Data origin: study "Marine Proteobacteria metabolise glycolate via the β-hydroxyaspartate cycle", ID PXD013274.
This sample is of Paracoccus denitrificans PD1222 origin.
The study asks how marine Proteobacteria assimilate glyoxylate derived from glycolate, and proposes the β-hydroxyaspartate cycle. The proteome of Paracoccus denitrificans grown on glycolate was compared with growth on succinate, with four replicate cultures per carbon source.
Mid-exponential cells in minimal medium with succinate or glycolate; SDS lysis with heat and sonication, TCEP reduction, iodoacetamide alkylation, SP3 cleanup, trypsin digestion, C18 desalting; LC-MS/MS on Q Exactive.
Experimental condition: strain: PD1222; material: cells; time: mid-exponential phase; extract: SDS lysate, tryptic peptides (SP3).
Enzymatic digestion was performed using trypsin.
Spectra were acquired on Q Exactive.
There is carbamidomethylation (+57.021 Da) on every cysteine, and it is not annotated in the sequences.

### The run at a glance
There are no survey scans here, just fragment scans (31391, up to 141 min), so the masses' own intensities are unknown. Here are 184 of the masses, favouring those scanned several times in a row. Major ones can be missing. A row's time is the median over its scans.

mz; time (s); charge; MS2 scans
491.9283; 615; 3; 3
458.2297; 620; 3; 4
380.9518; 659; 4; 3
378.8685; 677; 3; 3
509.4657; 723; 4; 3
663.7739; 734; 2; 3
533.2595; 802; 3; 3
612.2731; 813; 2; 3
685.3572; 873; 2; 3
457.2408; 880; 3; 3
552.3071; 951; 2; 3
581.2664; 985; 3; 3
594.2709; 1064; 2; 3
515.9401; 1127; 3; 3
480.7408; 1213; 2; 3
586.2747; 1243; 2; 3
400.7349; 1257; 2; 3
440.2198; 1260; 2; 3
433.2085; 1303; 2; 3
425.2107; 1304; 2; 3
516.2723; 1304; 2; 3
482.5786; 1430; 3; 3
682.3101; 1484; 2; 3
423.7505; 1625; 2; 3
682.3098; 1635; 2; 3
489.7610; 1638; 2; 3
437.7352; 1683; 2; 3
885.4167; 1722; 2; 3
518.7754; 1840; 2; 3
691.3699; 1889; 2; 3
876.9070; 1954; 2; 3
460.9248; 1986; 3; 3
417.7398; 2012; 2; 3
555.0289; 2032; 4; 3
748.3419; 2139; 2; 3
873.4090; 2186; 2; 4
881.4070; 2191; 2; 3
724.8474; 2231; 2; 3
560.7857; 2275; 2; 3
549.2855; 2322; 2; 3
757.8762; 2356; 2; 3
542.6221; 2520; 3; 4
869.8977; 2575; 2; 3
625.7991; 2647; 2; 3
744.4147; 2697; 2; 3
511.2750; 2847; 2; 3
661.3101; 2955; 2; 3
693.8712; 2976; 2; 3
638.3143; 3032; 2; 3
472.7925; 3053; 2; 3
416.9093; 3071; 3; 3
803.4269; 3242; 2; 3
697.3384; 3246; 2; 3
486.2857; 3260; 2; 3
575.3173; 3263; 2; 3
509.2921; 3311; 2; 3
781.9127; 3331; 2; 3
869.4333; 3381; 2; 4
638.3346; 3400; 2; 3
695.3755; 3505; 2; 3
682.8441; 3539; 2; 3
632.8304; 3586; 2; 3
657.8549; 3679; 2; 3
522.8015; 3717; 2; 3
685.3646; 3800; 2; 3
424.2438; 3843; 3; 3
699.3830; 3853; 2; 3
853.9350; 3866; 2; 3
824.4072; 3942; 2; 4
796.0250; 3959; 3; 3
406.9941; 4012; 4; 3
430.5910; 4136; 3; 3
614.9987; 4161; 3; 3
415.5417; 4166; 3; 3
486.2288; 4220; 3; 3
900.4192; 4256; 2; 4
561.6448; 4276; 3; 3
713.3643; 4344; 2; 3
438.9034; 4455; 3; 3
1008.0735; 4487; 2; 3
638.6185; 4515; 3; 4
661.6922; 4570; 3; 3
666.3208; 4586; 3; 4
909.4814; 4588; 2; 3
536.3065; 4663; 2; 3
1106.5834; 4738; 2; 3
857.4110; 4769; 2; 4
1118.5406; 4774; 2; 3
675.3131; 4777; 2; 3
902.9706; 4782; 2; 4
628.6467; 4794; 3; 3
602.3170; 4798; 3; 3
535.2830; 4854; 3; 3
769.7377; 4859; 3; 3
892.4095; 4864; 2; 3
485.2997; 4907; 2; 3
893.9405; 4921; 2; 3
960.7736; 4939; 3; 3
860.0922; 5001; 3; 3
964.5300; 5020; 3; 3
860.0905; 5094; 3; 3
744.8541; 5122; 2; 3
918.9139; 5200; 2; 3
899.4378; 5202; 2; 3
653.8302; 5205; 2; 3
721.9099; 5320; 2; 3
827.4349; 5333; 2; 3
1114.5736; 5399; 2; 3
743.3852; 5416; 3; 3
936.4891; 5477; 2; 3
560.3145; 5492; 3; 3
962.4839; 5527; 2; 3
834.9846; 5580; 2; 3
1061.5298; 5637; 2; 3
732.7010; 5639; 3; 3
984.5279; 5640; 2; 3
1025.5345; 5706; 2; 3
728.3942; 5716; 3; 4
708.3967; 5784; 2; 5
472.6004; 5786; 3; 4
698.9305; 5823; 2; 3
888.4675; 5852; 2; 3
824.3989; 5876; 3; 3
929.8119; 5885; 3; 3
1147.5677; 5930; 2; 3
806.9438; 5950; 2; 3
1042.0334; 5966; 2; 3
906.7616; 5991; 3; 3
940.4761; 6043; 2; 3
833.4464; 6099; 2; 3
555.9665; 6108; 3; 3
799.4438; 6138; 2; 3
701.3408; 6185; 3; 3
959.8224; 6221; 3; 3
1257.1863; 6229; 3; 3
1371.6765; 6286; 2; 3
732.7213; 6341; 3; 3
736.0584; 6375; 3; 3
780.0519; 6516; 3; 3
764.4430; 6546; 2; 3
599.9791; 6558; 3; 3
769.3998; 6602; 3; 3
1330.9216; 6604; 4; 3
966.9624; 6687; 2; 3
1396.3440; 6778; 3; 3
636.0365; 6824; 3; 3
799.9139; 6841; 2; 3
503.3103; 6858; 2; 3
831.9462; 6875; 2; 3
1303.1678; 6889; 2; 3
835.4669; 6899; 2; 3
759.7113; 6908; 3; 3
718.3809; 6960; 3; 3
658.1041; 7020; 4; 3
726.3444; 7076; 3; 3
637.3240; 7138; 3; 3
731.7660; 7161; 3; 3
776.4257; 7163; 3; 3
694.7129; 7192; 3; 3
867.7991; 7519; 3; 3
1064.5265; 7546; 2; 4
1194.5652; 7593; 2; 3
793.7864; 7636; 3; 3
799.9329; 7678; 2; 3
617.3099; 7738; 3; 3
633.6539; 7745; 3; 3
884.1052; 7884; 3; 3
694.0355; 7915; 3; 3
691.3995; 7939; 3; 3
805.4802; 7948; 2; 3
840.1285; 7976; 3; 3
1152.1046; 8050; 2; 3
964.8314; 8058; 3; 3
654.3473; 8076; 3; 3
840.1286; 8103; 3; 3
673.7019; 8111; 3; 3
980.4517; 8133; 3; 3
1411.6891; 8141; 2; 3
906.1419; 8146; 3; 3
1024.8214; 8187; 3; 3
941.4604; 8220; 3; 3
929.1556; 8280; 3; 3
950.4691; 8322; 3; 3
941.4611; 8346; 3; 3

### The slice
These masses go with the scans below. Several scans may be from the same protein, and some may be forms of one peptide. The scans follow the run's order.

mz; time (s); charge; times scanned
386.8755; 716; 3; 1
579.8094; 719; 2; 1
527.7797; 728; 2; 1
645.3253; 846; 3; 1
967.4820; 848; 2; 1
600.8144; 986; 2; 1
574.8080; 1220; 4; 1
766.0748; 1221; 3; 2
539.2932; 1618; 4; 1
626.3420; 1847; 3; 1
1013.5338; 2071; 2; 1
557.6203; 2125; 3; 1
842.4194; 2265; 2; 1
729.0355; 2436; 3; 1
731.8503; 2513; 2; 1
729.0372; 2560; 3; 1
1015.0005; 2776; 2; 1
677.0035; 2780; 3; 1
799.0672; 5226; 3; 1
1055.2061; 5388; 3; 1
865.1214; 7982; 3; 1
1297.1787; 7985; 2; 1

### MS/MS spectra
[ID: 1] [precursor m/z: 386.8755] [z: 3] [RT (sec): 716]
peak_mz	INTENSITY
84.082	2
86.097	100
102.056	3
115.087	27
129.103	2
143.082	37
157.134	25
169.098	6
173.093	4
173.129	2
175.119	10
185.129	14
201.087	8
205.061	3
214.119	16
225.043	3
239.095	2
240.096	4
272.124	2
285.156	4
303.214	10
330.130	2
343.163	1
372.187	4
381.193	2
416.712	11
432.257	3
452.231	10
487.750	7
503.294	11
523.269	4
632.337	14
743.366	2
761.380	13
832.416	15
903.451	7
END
Best hit: IAAAAEEAEKR (99%)
What each peak is:
  175.119 y1
  303.214 y2
  432.257 y3
  503.294 y4
  632.337 y5
  761.380 y6
  381.193 y6++
  832.416 y7
  416.712 y7++
  903.451 y8
  452.231 y8++
  487.750 y9++
  523.269 y10++
  185.129 b2
  743.366 y6-H2O
  372.187 y6-H2O++
  157.134 a2
  115.087 int AA-CO
  143.082 int AA
  173.093 int AE-CO
  201.087 int AE
  214.119 int AAA
  272.124 int AAE
  285.156 int AAAA
  330.130 int AEE
  343.163 int AAAE
  84.082 imm. K-NH3
  86.097 imm. L/I
  102.056 imm. E

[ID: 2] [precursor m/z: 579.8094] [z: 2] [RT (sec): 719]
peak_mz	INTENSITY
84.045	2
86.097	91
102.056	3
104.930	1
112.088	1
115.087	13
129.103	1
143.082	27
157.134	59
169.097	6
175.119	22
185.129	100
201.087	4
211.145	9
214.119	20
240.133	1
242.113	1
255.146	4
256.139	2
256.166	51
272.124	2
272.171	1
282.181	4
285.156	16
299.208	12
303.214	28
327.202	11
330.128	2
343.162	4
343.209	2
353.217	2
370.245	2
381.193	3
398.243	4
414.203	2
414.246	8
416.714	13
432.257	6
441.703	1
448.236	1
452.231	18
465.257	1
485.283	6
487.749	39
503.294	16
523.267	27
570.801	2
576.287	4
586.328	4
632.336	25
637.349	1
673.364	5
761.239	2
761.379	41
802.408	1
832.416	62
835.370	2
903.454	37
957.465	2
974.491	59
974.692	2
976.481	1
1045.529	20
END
The same neutral mass as scan 1, at another charge and at about the same time. Recurring here: scan 1's y6, y6++, y7, y7++, y8, y8++, y9++ and y10++.
Best hit: IAAAAEEAEKR (99%)
What each peak is:
  175.119 y1
  303.214 y2
  432.257 y3
  503.294 y4
  632.336 y5
  761.379 y6
  381.193 y6++
  832.416 y7
  416.714 y7++
  903.454 y8
  452.231 y8++
  974.491 y9
  487.749 y9++
  1045.529 y10
  523.267 y10++
  185.129 b2
  256.166 b3
  327.202 b4
  398.243 b5
  414.246 y3-H2O
  485.283 y4-H2O
  957.465 y9-NH3
  157.134 a2
  299.208 a4
  370.245 a5
  570.801 parent-H2O++
  115.087 int AA-CO
  143.082 int AA
  201.087 int AE
  214.119 int AAA
  272.124 int AAE
  285.156 int AAAA
  330.128 int AEE
  343.162 int AAAE
  84.045 imm. E-H2O
  86.097 imm. L/I
  102.056 imm. E
  112.088 imm. R-NH3
Apparently also in the isolation window: RYAGQGSDTESTAAAPR/3 at m/z 579.94, with y2 272.171, y3 343.209, b5 576.287, y6 586.328, y7 673.364, y8 802.408, b8 835.370

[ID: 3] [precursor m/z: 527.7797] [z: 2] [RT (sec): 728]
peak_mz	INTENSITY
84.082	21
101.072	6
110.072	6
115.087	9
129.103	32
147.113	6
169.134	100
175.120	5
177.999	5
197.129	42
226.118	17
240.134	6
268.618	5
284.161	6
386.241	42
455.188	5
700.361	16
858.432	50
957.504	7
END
Best hit: PVSAGEGAPAAK (99%)
What each peak is:
  147.113 y1
  386.241 y4
  700.361 y8
  858.432 y10
  957.504 y11
  197.129 b2
  284.161 b3
  129.103 y1-H2O
  169.134 a2
  226.118 int GAP
  240.134 int APA
  84.082 imm. K-NH3

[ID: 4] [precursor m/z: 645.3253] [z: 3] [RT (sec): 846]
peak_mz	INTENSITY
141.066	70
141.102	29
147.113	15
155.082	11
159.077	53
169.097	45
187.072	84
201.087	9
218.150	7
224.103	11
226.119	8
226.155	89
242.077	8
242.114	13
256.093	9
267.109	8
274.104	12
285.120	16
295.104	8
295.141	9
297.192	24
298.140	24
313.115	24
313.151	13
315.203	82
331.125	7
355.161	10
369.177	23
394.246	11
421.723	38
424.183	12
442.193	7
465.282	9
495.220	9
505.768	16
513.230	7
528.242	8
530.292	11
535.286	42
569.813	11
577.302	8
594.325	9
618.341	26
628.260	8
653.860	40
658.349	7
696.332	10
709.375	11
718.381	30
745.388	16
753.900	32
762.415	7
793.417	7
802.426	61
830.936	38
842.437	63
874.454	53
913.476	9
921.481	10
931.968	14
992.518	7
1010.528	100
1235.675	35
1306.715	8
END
Best hit: ADSGPAEAPKPAPSQSQPAK (99%)
What each peak is:
  147.113 y1
  218.150 y2
  315.203 y3
  530.292 y5
  658.349 y6
  745.388 y7
  842.437 y8
  421.723 y8++
  913.476 y9
  1010.528 y10
  505.768 y10++
  569.813 y11++
  1235.675 y12
  618.341 y12++
  1306.715 y13
  653.860 y13++
  718.381 y14++
  753.900 y15++
  802.426 y16++
  830.936 y17++
  874.454 y18++
  931.968 y19++
  187.072 b2
  274.104 b3
  331.125 b4
  628.260 b7
  297.192 y3-H2O
  992.518 y10-H2O
  709.375 y14-H2O++
  793.417 y16-H2O++
  256.093 b3-H2O
  313.115 b4-H2O
  159.077 a2
  141.102 int PA-CO
  155.082 int GP
  169.097 int PA
  201.087 int AE
  224.103 int SGP-H2O
  226.119 int QP
  226.155 int PK
  242.114 int SGP
  295.141 int PSQ-H2O
  298.140 int PAE
  313.151 int PSQ
  355.161 int GPAE
  369.177 int PAEA
  394.246 int APKP
  528.242 int PSQSQ
  594.325 int PAEAPK

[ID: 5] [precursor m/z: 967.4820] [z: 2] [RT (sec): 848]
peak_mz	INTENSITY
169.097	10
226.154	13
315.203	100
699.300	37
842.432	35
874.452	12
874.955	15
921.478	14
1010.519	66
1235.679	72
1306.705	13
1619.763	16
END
Same neutral mass as scan 4, in a different charge state and at about the same time. Recurring here: scan 4's y3, y8, y10, y12, y13 and y18++.
Best hit: ADSGPAEAPKPAPSQSQPAK (90%)
What each peak is:
  315.203 y3
  842.432 y8
  1010.519 y10
  1235.679 y12
  1306.705 y13
  874.452 y18++
  699.300 b8
  1619.763 b17
  169.097 int PA
  226.154 int PK
  874.955 y18++ 13C

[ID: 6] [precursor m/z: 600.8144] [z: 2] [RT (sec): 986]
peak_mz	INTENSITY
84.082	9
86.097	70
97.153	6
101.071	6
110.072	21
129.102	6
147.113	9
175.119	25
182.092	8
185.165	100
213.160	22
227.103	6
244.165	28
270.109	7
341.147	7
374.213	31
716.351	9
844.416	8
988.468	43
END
Best hit: LVGSGAGSDAAAPK (90%)
What each peak is:
  147.113 y1
  244.165 y2
  716.351 y8
  844.416 y10
  988.468 y12
  213.160 b2
  129.102 y1-H2O
  185.165 a2
  84.082 imm. K-NH3
  86.097 imm. L/I

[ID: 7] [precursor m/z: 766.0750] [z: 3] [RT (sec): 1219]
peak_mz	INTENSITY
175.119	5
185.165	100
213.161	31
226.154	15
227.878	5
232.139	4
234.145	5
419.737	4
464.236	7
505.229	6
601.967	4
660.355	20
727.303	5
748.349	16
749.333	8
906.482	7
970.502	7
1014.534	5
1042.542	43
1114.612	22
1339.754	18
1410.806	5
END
Best hit: LVGSGAGSDAAAPKPASAKPVTESK (90%)
What each peak is:
  234.145 y2
  464.236 y4
  660.355 y6
  1114.612 y11
  1339.754 y13
  1410.806 y14
  906.482 y19++
  970.502 y21++
  1042.542 y23++
  213.161 b2
  185.165 a2
  226.154 int PK

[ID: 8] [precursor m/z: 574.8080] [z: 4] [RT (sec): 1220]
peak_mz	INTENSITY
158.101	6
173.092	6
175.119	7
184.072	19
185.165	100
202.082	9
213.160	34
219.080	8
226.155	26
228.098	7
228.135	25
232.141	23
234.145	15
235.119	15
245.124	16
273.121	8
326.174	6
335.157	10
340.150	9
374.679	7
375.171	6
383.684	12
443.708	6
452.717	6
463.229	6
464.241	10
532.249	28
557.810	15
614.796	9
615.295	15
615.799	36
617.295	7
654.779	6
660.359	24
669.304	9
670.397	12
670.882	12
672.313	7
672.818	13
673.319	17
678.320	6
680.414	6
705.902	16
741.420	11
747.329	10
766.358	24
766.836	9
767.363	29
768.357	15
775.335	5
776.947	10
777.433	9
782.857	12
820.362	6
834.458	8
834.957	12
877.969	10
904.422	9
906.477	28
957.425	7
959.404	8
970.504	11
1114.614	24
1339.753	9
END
The same neutral mass as scan 7, at another charge and at about the same time. Shared peaks include scan 7's b2, y2, y4, y6, y11, y13, y19++ and y21++.
Best hit: LVGSGAGSDAAAPKPASAKPVTESK (99%)
What each peak is:
  234.145 y2
  464.241 y4
  660.359 y6
  1114.614 y11
  557.810 y11++
  1339.753 y13
  705.902 y14++
  741.420 y15++
  776.947 y16++
  834.458 y17++
  877.969 y18++
  906.477 y19++
  970.504 y21++
  213.160 b2
  173.092 y3-H2O++
  185.165 a2
  184.072 int GSG-H2O
  202.082 int GSG
  273.121 int GSGA
  834.957 y17++ 13C

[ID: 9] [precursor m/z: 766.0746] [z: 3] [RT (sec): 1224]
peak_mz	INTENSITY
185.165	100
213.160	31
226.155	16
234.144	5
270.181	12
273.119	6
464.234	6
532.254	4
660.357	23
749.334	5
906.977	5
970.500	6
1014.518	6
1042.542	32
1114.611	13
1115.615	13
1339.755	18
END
Same neutral mass as scan 8, at another charge and at about the same time. Recurring here: that scan's b2, y2, y4, y6, y11, y13 and y21++.
Best hit: LVGSGAGSDAAAPKPASAKPVTESK (90%)
What each peak is:
  234.144 y2
  464.234 y4
  660.357 y6
  1114.611 y11
  1339.755 y13
  970.500 y21++
  1042.542 y23++
  213.160 b2
  270.181 b3
  185.165 a2
  226.155 int PK
  273.119 int GSGA
  1115.615 y11 13C

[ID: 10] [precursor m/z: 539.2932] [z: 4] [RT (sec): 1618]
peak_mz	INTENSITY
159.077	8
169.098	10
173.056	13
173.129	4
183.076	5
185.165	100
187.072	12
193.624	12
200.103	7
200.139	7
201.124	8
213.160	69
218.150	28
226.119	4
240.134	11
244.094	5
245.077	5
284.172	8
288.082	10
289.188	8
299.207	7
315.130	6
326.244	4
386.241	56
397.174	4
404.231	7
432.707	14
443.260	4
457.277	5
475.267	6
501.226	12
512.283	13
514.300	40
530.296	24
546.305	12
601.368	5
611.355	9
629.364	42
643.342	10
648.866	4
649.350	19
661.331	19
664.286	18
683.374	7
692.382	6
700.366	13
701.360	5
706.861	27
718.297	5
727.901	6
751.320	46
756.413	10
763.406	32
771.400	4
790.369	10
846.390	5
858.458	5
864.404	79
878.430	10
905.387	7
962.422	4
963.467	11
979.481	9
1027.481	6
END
Best hit: KAVSGSVIDSRPVSAGEGAPAAK (99%)
What each peak is:
  218.150 y2
  289.188 y3
  457.277 y5
  514.300 y6
  643.342 y7
  700.366 y8
  771.400 y9
  649.350 y14++
  706.861 y15++
  763.406 y16++
  200.139 b2
  299.207 b3
  386.241 b4
  193.624 b4++
  443.260 b5
  530.296 b6
  629.364 b7
  648.866 b13++
  692.382 b14++
  727.901 b15++
  756.413 b16++
  201.124 y2-NH3
  512.283 b6-H2O
  611.355 b7-H2O
  683.374 b14-H2O++
  601.368 a7
  159.077 int SA
  169.098 int AP
  187.072 int GE
  226.119 int GAP
  240.134 int APA
  244.094 int GEG
  315.130 int AGEG
Apparently also in the isolation window: IVLSYGCHK/2 at m/z 538.78, with b2 213.160, y2 284.172, b3 326.244, y4 501.226, y5 664.286, y6 751.320, y7 864.404, y8 963.467

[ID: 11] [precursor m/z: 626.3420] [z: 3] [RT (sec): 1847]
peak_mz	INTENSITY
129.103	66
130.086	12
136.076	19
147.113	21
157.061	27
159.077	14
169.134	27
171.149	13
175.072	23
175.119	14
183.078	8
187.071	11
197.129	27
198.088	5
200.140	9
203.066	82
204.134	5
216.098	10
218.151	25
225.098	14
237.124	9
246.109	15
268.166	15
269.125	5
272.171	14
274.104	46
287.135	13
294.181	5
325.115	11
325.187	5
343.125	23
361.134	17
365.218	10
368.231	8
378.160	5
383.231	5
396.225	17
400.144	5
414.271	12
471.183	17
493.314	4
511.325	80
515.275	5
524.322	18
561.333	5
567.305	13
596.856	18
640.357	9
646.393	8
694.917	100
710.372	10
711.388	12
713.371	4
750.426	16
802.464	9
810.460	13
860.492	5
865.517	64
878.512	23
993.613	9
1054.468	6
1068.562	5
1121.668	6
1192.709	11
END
Best hit: SDASQPVAGAKPGTVPPVAK (99%)
What each peak is:
  147.113 y1
  218.151 y2
  414.271 y4
  511.325 y5
  865.517 y9
  993.613 y10
  1121.668 y12
  561.333 y12++
  1192.709 y13
  596.856 y13++
  646.393 y14++
  694.917 y15++
  802.464 y17++
  203.066 b2
  274.104 b3
  361.134 b4
  129.103 y1-H2O
  130.086 y1-NH3
  200.140 y2-H2O
  343.125 b4-H2O
  471.183 b5-H2O
  175.072 a2
  246.109 a3
  159.077 int AS
  169.134 int PV-CO
  187.071 int DA
  197.129 int PV
  198.088 int SQ-H2O
  216.098 int SQ
  268.166 int PVA
  269.125 int ASQ-H2O
  287.135 int ASQ
  294.181 int VPP
  325.187 int QPV
  365.218 int PPVA
  396.225 int QPVA
  524.322 int PVAGAK

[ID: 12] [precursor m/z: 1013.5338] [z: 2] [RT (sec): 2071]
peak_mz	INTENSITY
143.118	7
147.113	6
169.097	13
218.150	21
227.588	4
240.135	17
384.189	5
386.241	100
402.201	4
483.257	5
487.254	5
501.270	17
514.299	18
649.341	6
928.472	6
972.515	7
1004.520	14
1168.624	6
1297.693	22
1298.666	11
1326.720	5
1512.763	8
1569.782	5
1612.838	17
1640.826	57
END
Relative to scan 10, this peptide measures about 128.09 Da lighter. The peaks in common include scan 10's y2, y6 and y14++. Shifted by that mass: that scan's b6 to 402.201 (b5 here), b7 to 501.270 (b6 here).
Best hit: AVSGSVIDSRPVSAGEGAPAAK (99%)
What each peak is:
  147.113 y1
  218.150 y2
  386.241 y4
  514.299 y6
  1297.693 y14
  649.341 y14++
  928.472 y20++
  402.201 b5
  501.270 b6
  972.515 b10
  1168.624 b12
  1326.720 b14
  1512.763 b16
  1569.782 b17
  1640.826 b18
  240.135 b3-H2O
  384.189 b5-H2O
  483.257 b6-H2O
  143.118 a2
  1612.838 a18
  1004.520 parent-H2O++
  169.097 int AP

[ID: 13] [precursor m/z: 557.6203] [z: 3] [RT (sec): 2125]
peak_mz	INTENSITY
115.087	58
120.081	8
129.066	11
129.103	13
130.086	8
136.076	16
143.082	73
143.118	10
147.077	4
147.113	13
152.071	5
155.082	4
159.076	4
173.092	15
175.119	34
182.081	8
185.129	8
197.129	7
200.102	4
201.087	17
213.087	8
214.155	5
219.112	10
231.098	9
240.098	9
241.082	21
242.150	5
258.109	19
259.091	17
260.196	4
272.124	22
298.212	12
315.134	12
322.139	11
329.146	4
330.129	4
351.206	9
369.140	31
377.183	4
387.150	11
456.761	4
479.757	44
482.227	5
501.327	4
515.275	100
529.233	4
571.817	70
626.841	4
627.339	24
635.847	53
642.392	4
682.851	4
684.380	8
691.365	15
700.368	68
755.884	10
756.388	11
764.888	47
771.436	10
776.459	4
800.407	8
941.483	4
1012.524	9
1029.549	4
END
Best hit: AADRDLAALGLEGAGDR (95%)
What each peak is:
  175.119 y1
  479.757 y10++
  1029.549 y11
  515.275 y11++
  571.817 y12++
  764.888 y15++
  800.407 y16++
  143.082 b2
  258.109 b3
  529.233 b5
  627.339 b13++
  691.365 b15++
  941.483 y10-NH3
  1012.524 y11-NH3
  755.884 y15-H2O++
  756.388 y15-NH3++
  240.098 b3-H2O
  682.851 b15-NH3++
  115.087 a2
  129.066 int GA
  185.129 int LA
  242.150 int ALG
  315.134 int EGAG

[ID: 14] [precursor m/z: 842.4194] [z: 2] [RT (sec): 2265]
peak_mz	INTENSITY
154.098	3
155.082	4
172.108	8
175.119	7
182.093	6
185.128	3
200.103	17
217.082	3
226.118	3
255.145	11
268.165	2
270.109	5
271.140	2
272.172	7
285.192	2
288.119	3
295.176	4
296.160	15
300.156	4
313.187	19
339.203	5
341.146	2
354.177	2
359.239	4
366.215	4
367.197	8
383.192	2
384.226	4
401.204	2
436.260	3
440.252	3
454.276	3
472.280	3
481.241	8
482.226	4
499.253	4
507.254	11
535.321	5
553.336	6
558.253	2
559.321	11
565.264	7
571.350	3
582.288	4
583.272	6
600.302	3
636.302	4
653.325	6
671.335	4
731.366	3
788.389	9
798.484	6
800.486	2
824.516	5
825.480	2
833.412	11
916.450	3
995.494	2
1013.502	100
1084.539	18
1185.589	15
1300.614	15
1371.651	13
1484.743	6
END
Best hit: QALADTAPQGGDAEALR (99%)
What each peak is:
  175.119 y1
  359.239 y3
  559.321 y5
  731.366 y7
  788.389 y8
  916.450 y9
  1013.502 y10
  507.254 y10++
  1084.539 y11
  1185.589 y12
  1300.614 y13
  1371.651 y14
  1484.743 y15
  200.103 b2
  313.187 b3
  384.226 b4
  499.253 b5
  600.302 b6
  671.335 b7
  995.494 y10-H2O
  182.093 b2-H2O
  295.176 b3-H2O
  296.160 b3-NH3
  366.215 b4-H2O
  367.197 b4-NH3
  481.241 b5-H2O
  482.226 b5-NH3
  582.288 b6-H2O
  583.272 b6-NH3
  653.325 b7-H2O
  172.108 a2
  285.192 a3
  833.412 parent-H2O++
  185.128 int AL
  217.082 int DT
  226.118 int PQ
  270.109 int ADT-H2O
  288.119 int ADT
  300.156 int LAD
  354.177 int APQG
  401.204 int LADT

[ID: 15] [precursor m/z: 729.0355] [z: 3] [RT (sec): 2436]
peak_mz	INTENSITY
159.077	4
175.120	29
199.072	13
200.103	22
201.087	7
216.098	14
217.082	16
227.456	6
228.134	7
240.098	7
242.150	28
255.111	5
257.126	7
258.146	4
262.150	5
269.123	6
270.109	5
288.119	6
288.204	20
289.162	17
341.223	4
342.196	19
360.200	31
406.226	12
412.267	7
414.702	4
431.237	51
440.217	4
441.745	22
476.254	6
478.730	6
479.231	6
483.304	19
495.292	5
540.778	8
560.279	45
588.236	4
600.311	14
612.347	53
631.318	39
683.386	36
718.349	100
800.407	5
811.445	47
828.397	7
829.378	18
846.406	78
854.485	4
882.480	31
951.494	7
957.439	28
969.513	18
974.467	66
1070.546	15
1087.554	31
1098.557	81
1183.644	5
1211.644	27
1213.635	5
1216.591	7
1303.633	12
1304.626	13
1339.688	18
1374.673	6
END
Best hit: RIAAAEAQASELQQSAEAANR (99%)
What each peak is:
  175.120 y1
  289.162 y2
  360.200 y3
  431.237 y4
  560.279 y5
  631.318 y6
  718.349 y7
  846.406 y8
  974.467 y9
  1087.554 y10
  1216.591 y11
  1303.633 y12
  1374.673 y13
  412.267 b4
  483.304 b5
  612.347 b6
  683.386 b7
  342.196 b7++
  811.445 b8
  406.226 b8++
  882.480 b9
  441.745 b9++
  969.513 b10
  1098.557 b11
  1211.644 b12
  1339.688 b13
  828.397 y8-H2O
  829.378 y8-NH3
  414.702 y8-H2O++
  957.439 y9-NH3
  478.730 y9-H2O++
  476.254 b10-H2O++
  540.778 b11-H2O++
  854.485 a9
  1183.644 a12
  159.077 int AS
  199.072 int SE-H2O
  200.103 int AQ
  201.087 int AE
  216.098 int QS
  217.082 int SE
  242.150 int LQ
  257.126 int QQ
  270.109 int ASE-H2O
  288.119 int ASE
  479.231 y9-H2O++ 13C
  1304.626 y12 13C

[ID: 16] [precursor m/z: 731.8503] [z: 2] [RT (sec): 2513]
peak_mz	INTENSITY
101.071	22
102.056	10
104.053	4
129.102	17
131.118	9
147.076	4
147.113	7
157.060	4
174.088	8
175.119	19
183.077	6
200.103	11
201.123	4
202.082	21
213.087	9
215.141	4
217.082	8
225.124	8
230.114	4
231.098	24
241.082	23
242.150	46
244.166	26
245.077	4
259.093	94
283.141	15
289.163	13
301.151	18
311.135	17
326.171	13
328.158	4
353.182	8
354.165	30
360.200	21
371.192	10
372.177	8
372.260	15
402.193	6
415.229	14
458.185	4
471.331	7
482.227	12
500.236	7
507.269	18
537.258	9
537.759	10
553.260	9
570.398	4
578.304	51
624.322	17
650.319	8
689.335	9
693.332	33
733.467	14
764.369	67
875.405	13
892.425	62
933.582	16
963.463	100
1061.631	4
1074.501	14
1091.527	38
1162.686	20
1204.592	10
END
Best hit: EEIQAQADAFANR (99%)
What each peak is:
  175.119 y1
  289.163 y2
  360.200 y3
  507.269 y4
  578.304 y5
  693.332 y6
  764.369 y7
  892.425 y8
  963.463 y9
  1091.527 y10
  259.093 b2
  372.177 b3
  500.236 b4
  875.405 y8-NH3
  1074.501 y10-NH3
  537.258 y10-H2O++
  241.082 b2-H2O
  354.165 b3-H2O
  553.260 b5-H2O
  102.056 a1
  231.098 a2
  200.103 int QA
  242.150 int IQ
  353.182 int EIQ-H2O
  371.192 int EIQ
  101.071 imm. Q
  537.759 y10-H2O++ 13C

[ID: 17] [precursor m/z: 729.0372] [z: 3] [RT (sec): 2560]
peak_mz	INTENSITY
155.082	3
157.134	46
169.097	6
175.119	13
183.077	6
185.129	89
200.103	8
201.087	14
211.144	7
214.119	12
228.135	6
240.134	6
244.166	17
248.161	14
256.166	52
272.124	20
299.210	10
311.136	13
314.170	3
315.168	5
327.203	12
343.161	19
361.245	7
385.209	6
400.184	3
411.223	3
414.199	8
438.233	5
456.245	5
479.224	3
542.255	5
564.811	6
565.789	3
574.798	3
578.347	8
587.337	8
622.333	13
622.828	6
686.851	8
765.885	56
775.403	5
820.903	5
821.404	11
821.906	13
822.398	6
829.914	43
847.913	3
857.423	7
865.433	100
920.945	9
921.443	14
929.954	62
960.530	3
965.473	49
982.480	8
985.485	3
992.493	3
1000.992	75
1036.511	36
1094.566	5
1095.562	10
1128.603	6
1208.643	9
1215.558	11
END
Best hit: IAAAEAQASELQQSAEAANRR (99%)
What each peak is:
  175.119 y1
  587.337 y5
  565.789 y10++
  622.333 y11++
  686.851 y12++
  765.885 y14++
  829.914 y15++
  865.433 y16++
  929.954 y17++
  965.473 y18++
  1000.992 y19++
  1036.511 y20++
  185.129 b2
  256.166 b3
  327.203 b4
  456.245 b5
  385.209 y7-H2O++
  857.423 y8-NH3
  985.485 y9-NH3
  820.903 y15-H2O++
  821.404 y15-NH3++
  920.945 y17-H2O++
  921.443 y17-NH3++
  438.233 b5-H2O
  157.134 a2
  299.210 a4
  183.077 int AE-H2O
  200.103 int AQ
  201.087 int AE
  214.119 int AAA
  272.124 int AAE
  343.161 int AAAE
  400.184 int AEAQ
  821.906 y15-NH3++ 13C

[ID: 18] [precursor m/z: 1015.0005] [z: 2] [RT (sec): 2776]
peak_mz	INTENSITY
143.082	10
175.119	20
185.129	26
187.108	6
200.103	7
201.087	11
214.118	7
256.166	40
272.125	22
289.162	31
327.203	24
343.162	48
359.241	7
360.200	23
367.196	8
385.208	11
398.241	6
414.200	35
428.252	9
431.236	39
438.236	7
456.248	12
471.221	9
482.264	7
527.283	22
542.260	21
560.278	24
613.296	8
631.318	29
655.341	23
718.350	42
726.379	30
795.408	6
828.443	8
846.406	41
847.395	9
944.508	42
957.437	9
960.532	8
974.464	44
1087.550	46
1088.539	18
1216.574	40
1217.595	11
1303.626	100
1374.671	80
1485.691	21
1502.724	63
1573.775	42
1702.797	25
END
Relative to scan 15, the neutral mass is about 156.10 Da lighter. The peaks in common include scan 15's y5, y6, y7, y8, y9, y10, y12 and y13. Moved by the same mass: scan 15's b4 to 256.166 (b3 here), b5 to 327.203 (b4 here), b6 to 456.248 (b5 here), b7 to 527.283 (b6 here), b8 to 655.341 (b7 here).
Best hit: IAAAEAQASELQQSAEAANR (99%)
What each peak is:
  175.119 y1
  289.162 y2
  360.200 y3
  431.236 y4
  560.278 y5
  631.318 y6
  718.350 y7
  846.406 y8
  974.464 y9
  1087.550 y10
  1303.626 y12
  1374.671 y13
  1502.724 y14
  1702.797 y16
  185.129 b2
  256.166 b3
  327.203 b4
  456.248 b5
  527.283 b6
  655.341 b7
  726.379 b8
  957.437 y9-NH3
  1485.691 y14-NH3
  438.236 b5-H2O
  795.408 b9-H2O
  428.252 a5
  143.082 int AA
  200.103 int AQ
  201.087 int AE
  214.118 int AAA
  272.125 int AAE
  343.162 int AAAE

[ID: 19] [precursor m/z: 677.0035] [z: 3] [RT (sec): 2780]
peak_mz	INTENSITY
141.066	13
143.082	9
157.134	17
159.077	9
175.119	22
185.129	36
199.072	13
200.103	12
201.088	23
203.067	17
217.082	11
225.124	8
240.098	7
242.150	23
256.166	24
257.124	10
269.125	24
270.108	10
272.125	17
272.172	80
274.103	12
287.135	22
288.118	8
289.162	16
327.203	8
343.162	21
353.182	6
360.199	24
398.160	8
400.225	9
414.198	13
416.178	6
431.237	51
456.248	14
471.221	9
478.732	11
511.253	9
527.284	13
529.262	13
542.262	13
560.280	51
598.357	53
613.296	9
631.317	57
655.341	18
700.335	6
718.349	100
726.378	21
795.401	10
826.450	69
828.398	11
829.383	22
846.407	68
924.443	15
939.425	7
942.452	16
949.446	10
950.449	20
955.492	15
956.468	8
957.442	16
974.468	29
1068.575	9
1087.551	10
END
The same neutral mass as scan 18, in a different charge state and at about the same time. The peaks in common include scan 18's y3, y4, y5, y6, y7, y8, y9 and y10.
Best hit: IAAAEAQASELQQSAEAANR (99%)
What each peak is:
  175.119 y1
  289.162 y2
  360.199 y3
  431.237 y4
  560.280 y5
  631.317 y6
  718.349 y7
  846.407 y8
  974.468 y9
  1087.551 y10
  185.129 b2
  256.166 b3
  327.203 b4
  456.248 b5
  527.284 b6
  655.341 b7
  726.378 b8
  942.452 b10
  700.335 y7-H2O
  828.398 y8-H2O
  829.383 y8-NH3
  957.442 y9-NH3
  478.732 y9-H2O++
  949.446 y19-H2O++
  795.401 b9-H2O
  924.443 b10-H2O
  157.134 a2
  141.066 int AS-H2O
  143.082 int AA
  159.077 int AS
  199.072 int SE-H2O
  200.103 int AQ
  201.088 int AE
  217.082 int SE
  242.150 int LQ
  257.124 int QQ
  269.125 int QAS-H2O
  270.108 int ASE-H2O
  272.125 int AAE
  287.135 int QAS
  288.118 int ASE
  343.162 int AAAE
  416.178 int QASE

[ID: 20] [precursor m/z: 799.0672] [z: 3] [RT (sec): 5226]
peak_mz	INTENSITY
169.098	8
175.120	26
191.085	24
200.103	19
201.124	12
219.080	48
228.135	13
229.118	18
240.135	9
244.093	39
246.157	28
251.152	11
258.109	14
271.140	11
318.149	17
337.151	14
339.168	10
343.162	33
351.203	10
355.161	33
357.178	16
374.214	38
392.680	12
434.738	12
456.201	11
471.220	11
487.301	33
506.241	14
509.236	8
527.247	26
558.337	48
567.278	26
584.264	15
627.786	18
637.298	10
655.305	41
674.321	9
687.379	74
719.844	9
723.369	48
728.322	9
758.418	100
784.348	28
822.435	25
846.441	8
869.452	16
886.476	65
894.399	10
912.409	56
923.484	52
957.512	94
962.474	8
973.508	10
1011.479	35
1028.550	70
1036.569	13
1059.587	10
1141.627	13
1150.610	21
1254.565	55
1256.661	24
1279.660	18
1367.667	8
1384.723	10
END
Best hit: PAADTAGAEQVQDLAAQAEALQAR (99%)
What each peak is:
  175.120 y1
  246.157 y2
  374.214 y3
  487.301 y4
  558.337 y5
  687.379 y6
  758.418 y7
  886.476 y8
  957.512 y9
  1028.550 y10
  1141.627 y11
  1256.661 y12
  1384.723 y13
  169.098 b2
  240.135 b3
  355.161 b4
  527.247 b6
  584.264 b7
  655.305 b8
  784.348 b9
  912.409 b10
  1011.479 b11
  1254.565 b13
  869.452 y8-NH3
  434.738 y8-H2O++
  337.151 b4-H2O
  509.236 b6-H2O
  637.298 b8-H2O
  894.399 b10-H2O
  200.103 int AQ
  201.124 int DL-CO
  228.135 int QV
  229.118 int DL
  244.093 int QD
  258.109 int EQ
  271.140 int AAQ
  339.168 int EQV-H2O
  343.162 int VQD
  357.178 int EQV
  471.220 int QVQD

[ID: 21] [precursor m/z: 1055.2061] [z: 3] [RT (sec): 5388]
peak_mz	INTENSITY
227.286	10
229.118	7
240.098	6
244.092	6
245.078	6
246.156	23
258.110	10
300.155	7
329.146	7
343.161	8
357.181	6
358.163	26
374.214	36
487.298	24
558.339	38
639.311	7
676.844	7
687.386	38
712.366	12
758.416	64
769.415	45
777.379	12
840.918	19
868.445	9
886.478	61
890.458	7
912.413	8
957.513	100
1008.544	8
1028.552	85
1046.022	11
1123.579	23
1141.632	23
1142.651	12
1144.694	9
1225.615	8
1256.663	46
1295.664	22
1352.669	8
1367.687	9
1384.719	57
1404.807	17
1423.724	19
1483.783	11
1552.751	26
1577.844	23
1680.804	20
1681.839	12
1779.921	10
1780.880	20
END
Compared with scan 20, the neutral mass is about 768.42 Da heavier. Shared peaks include that scan's y6, y7, y8, y9, y10, y11, y12 and y13. Moved by the same mass: that scan's b3 to 1008.544 (b10 here), b4 to 1123.579 (b11 here), b6 to 1295.664 (b13 here), b7 to 1352.669 (b14 here), b8 to 1423.724 (b15 here).
Best hit: IDELAARPAADTAGAEQVQDLAAQAEALQAR (99%)
What each peak is:
  246.156 y2
  374.214 y3
  487.298 y4
  558.339 y5
  687.386 y6
  758.416 y7
  886.478 y8
  957.513 y9
  1028.552 y10
  1141.632 y11
  1256.663 y12
  1384.719 y13
  1483.783 y14
  229.118 b2
  358.163 b3
  769.415 b7
  1008.544 b10
  1123.579 b11
  1295.664 b13
  1352.669 b14
  676.844 b14++
  1423.724 b15
  712.366 b15++
  1552.751 b16
  1680.804 b17
  840.918 b17++
  1779.921 b18
  890.458 b18++
  1367.687 y13-NH3
  240.098 int EQ-H2O
  244.092 int QD
  245.078 int DE
  258.110 int EQ
  300.155 int DLA
  329.146 int AEQ
  343.161 int VQD

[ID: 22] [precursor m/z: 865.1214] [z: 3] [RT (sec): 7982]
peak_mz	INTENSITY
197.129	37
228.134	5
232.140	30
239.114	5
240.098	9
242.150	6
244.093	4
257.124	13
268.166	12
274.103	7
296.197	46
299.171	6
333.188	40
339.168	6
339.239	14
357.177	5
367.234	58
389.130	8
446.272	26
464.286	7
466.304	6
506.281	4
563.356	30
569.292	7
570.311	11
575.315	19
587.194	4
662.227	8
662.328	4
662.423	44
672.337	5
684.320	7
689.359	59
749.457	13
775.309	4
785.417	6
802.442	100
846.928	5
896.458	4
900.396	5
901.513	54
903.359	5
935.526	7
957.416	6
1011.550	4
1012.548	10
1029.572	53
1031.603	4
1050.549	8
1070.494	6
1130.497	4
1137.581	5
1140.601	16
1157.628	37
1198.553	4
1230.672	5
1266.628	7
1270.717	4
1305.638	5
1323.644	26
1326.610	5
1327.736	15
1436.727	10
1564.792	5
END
Best hit: PVVAPVVSGEDSEGLQQVLNELTGR (99%)
What each peak is:
  232.140 y2
  333.188 y3
  446.272 y4
  575.315 y5
  689.359 y6
  802.442 y7
  901.513 y8
  1029.572 y9
  1157.628 y10
  1270.717 y11
  1327.736 y12
  197.129 b2
  296.197 b3
  367.234 b4
  464.286 b5
  563.356 b6
  662.423 b7
  749.457 b8
  935.526 b10
  1050.549 b11
  1137.581 b12
  1266.628 b13
  1323.644 b14
  1436.727 b15
  1564.792 b16
  672.337 y6-NH3
  785.417 y7-NH3
  1012.548 y9-NH3
  506.281 y9-H2O++
  1140.601 y10-NH3
  570.311 y10-H2O++
  1305.638 b14-H2O
  339.239 a4
  228.134 int QV
  242.150 int LQ
  244.093 int NE
  257.124 int QQ
  268.166 int VAP
  274.103 int SGE
  299.171 int GLQ
  339.168 int LNE-H2O
  357.177 int LNE
  389.130 int SGED
  569.292 int PVVSGE

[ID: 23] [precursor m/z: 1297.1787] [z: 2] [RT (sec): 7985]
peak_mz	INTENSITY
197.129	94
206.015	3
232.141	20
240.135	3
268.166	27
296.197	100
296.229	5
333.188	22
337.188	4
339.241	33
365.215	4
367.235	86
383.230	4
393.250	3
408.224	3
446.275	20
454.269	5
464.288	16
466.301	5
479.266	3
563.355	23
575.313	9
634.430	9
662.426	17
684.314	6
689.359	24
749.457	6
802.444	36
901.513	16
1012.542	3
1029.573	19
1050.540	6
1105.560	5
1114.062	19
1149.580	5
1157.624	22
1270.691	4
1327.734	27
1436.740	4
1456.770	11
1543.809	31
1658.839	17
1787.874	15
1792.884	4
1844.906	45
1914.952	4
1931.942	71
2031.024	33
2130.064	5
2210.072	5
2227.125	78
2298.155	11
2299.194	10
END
Same neutral mass as scan 22, at another charge and at about the same time. The peaks in common include scan 22's y4, y5, y6, y7, y8, y9, y10 and y12.
Best hit: PVVAPVVSGEDSEGLQQVLNELTGR (99%)
What each peak is:
  232.141 y2
  333.188 y3
  446.275 y4
  575.313 y5
  689.359 y6
  802.444 y7
  901.513 y8
  1029.573 y9
  1157.624 y10
  1327.734 y12
  1456.770 y13
  1543.809 y14
  1658.839 y15
  1787.874 y16
  1844.906 y17
  1931.942 y18
  2031.024 y19
  2130.064 y20
  2227.125 y21
  1114.062 y21++
  2298.155 y22
  1149.580 y22++
  197.129 b2
  296.197 b3
  367.235 b4
  464.288 b5
  563.355 b6
  662.426 b7
  749.457 b8
  1050.540 b11
  1436.740 b15
  1012.542 y9-NH3
  2210.072 y21-NH3
  1105.560 y21-NH3++
  339.241 a4
  634.430 a7
  268.166 int VAP
  383.230 int PVVS

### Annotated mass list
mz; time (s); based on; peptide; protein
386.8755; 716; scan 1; IAAAAEEAEKR; Phage tail protein (A1B3J4)
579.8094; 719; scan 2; IAAAAEEAEKR; Phage tail protein (A1B3J4)
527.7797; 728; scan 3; PVSAGEGAPAAK; Phage tail protein (A1B3J4)
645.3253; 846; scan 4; ADSGPAEAPKPAPSQSQPAK; Phage tail protein (A1B3J4)
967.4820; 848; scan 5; ADSGPAEAPKPAPSQSQPAK; Phage tail protein (A1B3J4)
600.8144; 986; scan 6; LVGSGAGSDAAAPK; Phage tail protein (A1B3J4)
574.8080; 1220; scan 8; LVGSGAGSDAAAPKPASAKPVTESK; Phage tail protein (A1B3J4)
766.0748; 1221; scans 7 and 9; LVGSGAGSDAAAPKPASAKPVTESK; Phage tail protein (A1B3J4)
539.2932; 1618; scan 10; KAVSGSVIDSRPVSAGEGAPAAK; Phage tail protein (A1B3J4)
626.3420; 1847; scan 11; SDASQPVAGAKPGTVPPVAK; Phage tail protein (A1B3J4)
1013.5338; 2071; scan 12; AVSGSVIDSRPVSAGEGAPAAK; Phage tail protein (A1B3J4)
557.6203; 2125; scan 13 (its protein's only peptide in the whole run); AADRDLAALGLEGAGDR; ABC transporter related protein (A1B1Q5) (rests on one peptide)
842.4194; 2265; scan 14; QALADTAPQGGDAEALR; Phage tail protein (A1B3J4)
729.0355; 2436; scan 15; RIAAAEAQASELQQSAEAANR; Phage tail protein (A1B3J4)
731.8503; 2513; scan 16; EEIQAQADAFANR; Phage tail protein (A1B3J4)
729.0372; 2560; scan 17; IAAAEAQASELQQSAEAANRR; Phage tail protein (A1B3J4)
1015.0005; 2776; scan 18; IAAAEAQASELQQSAEAANR; Phage tail protein (A1B3J4)
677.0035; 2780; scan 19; IAAAEAQASELQQSAEAANR; Phage tail protein (A1B3J4)
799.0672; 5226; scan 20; PAADTAGAEQVQDLAAQAEALQAR; Phage tail protein (A1B3J4)
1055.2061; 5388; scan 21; IDELAARPAADTAGAEQVQDLAAQAEALQAR; Phage tail protein (A1B3J4)
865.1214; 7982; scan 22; PVVAPVVSGEDSEGLQQVLNELTGR; Phage tail protein (A1B3J4)
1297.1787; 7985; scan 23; PVVAPVVSGEDSEGLQQVLNELTGR; Phage tail protein (A1B3J4)

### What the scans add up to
- Scans 1, 2, 3, 4, 5, 6, 7, 8, 9, 10, 11, 12, 14, 15, 16, 17, 18, 19, 20, 21, 22 and 23: 16 peptides of Phage tail protein (Pden_1996, A1B3J4). These scans cover residues 47-69, 80-144, 213-225, 236-252, 272-296 and 304-366 of its 523 residues.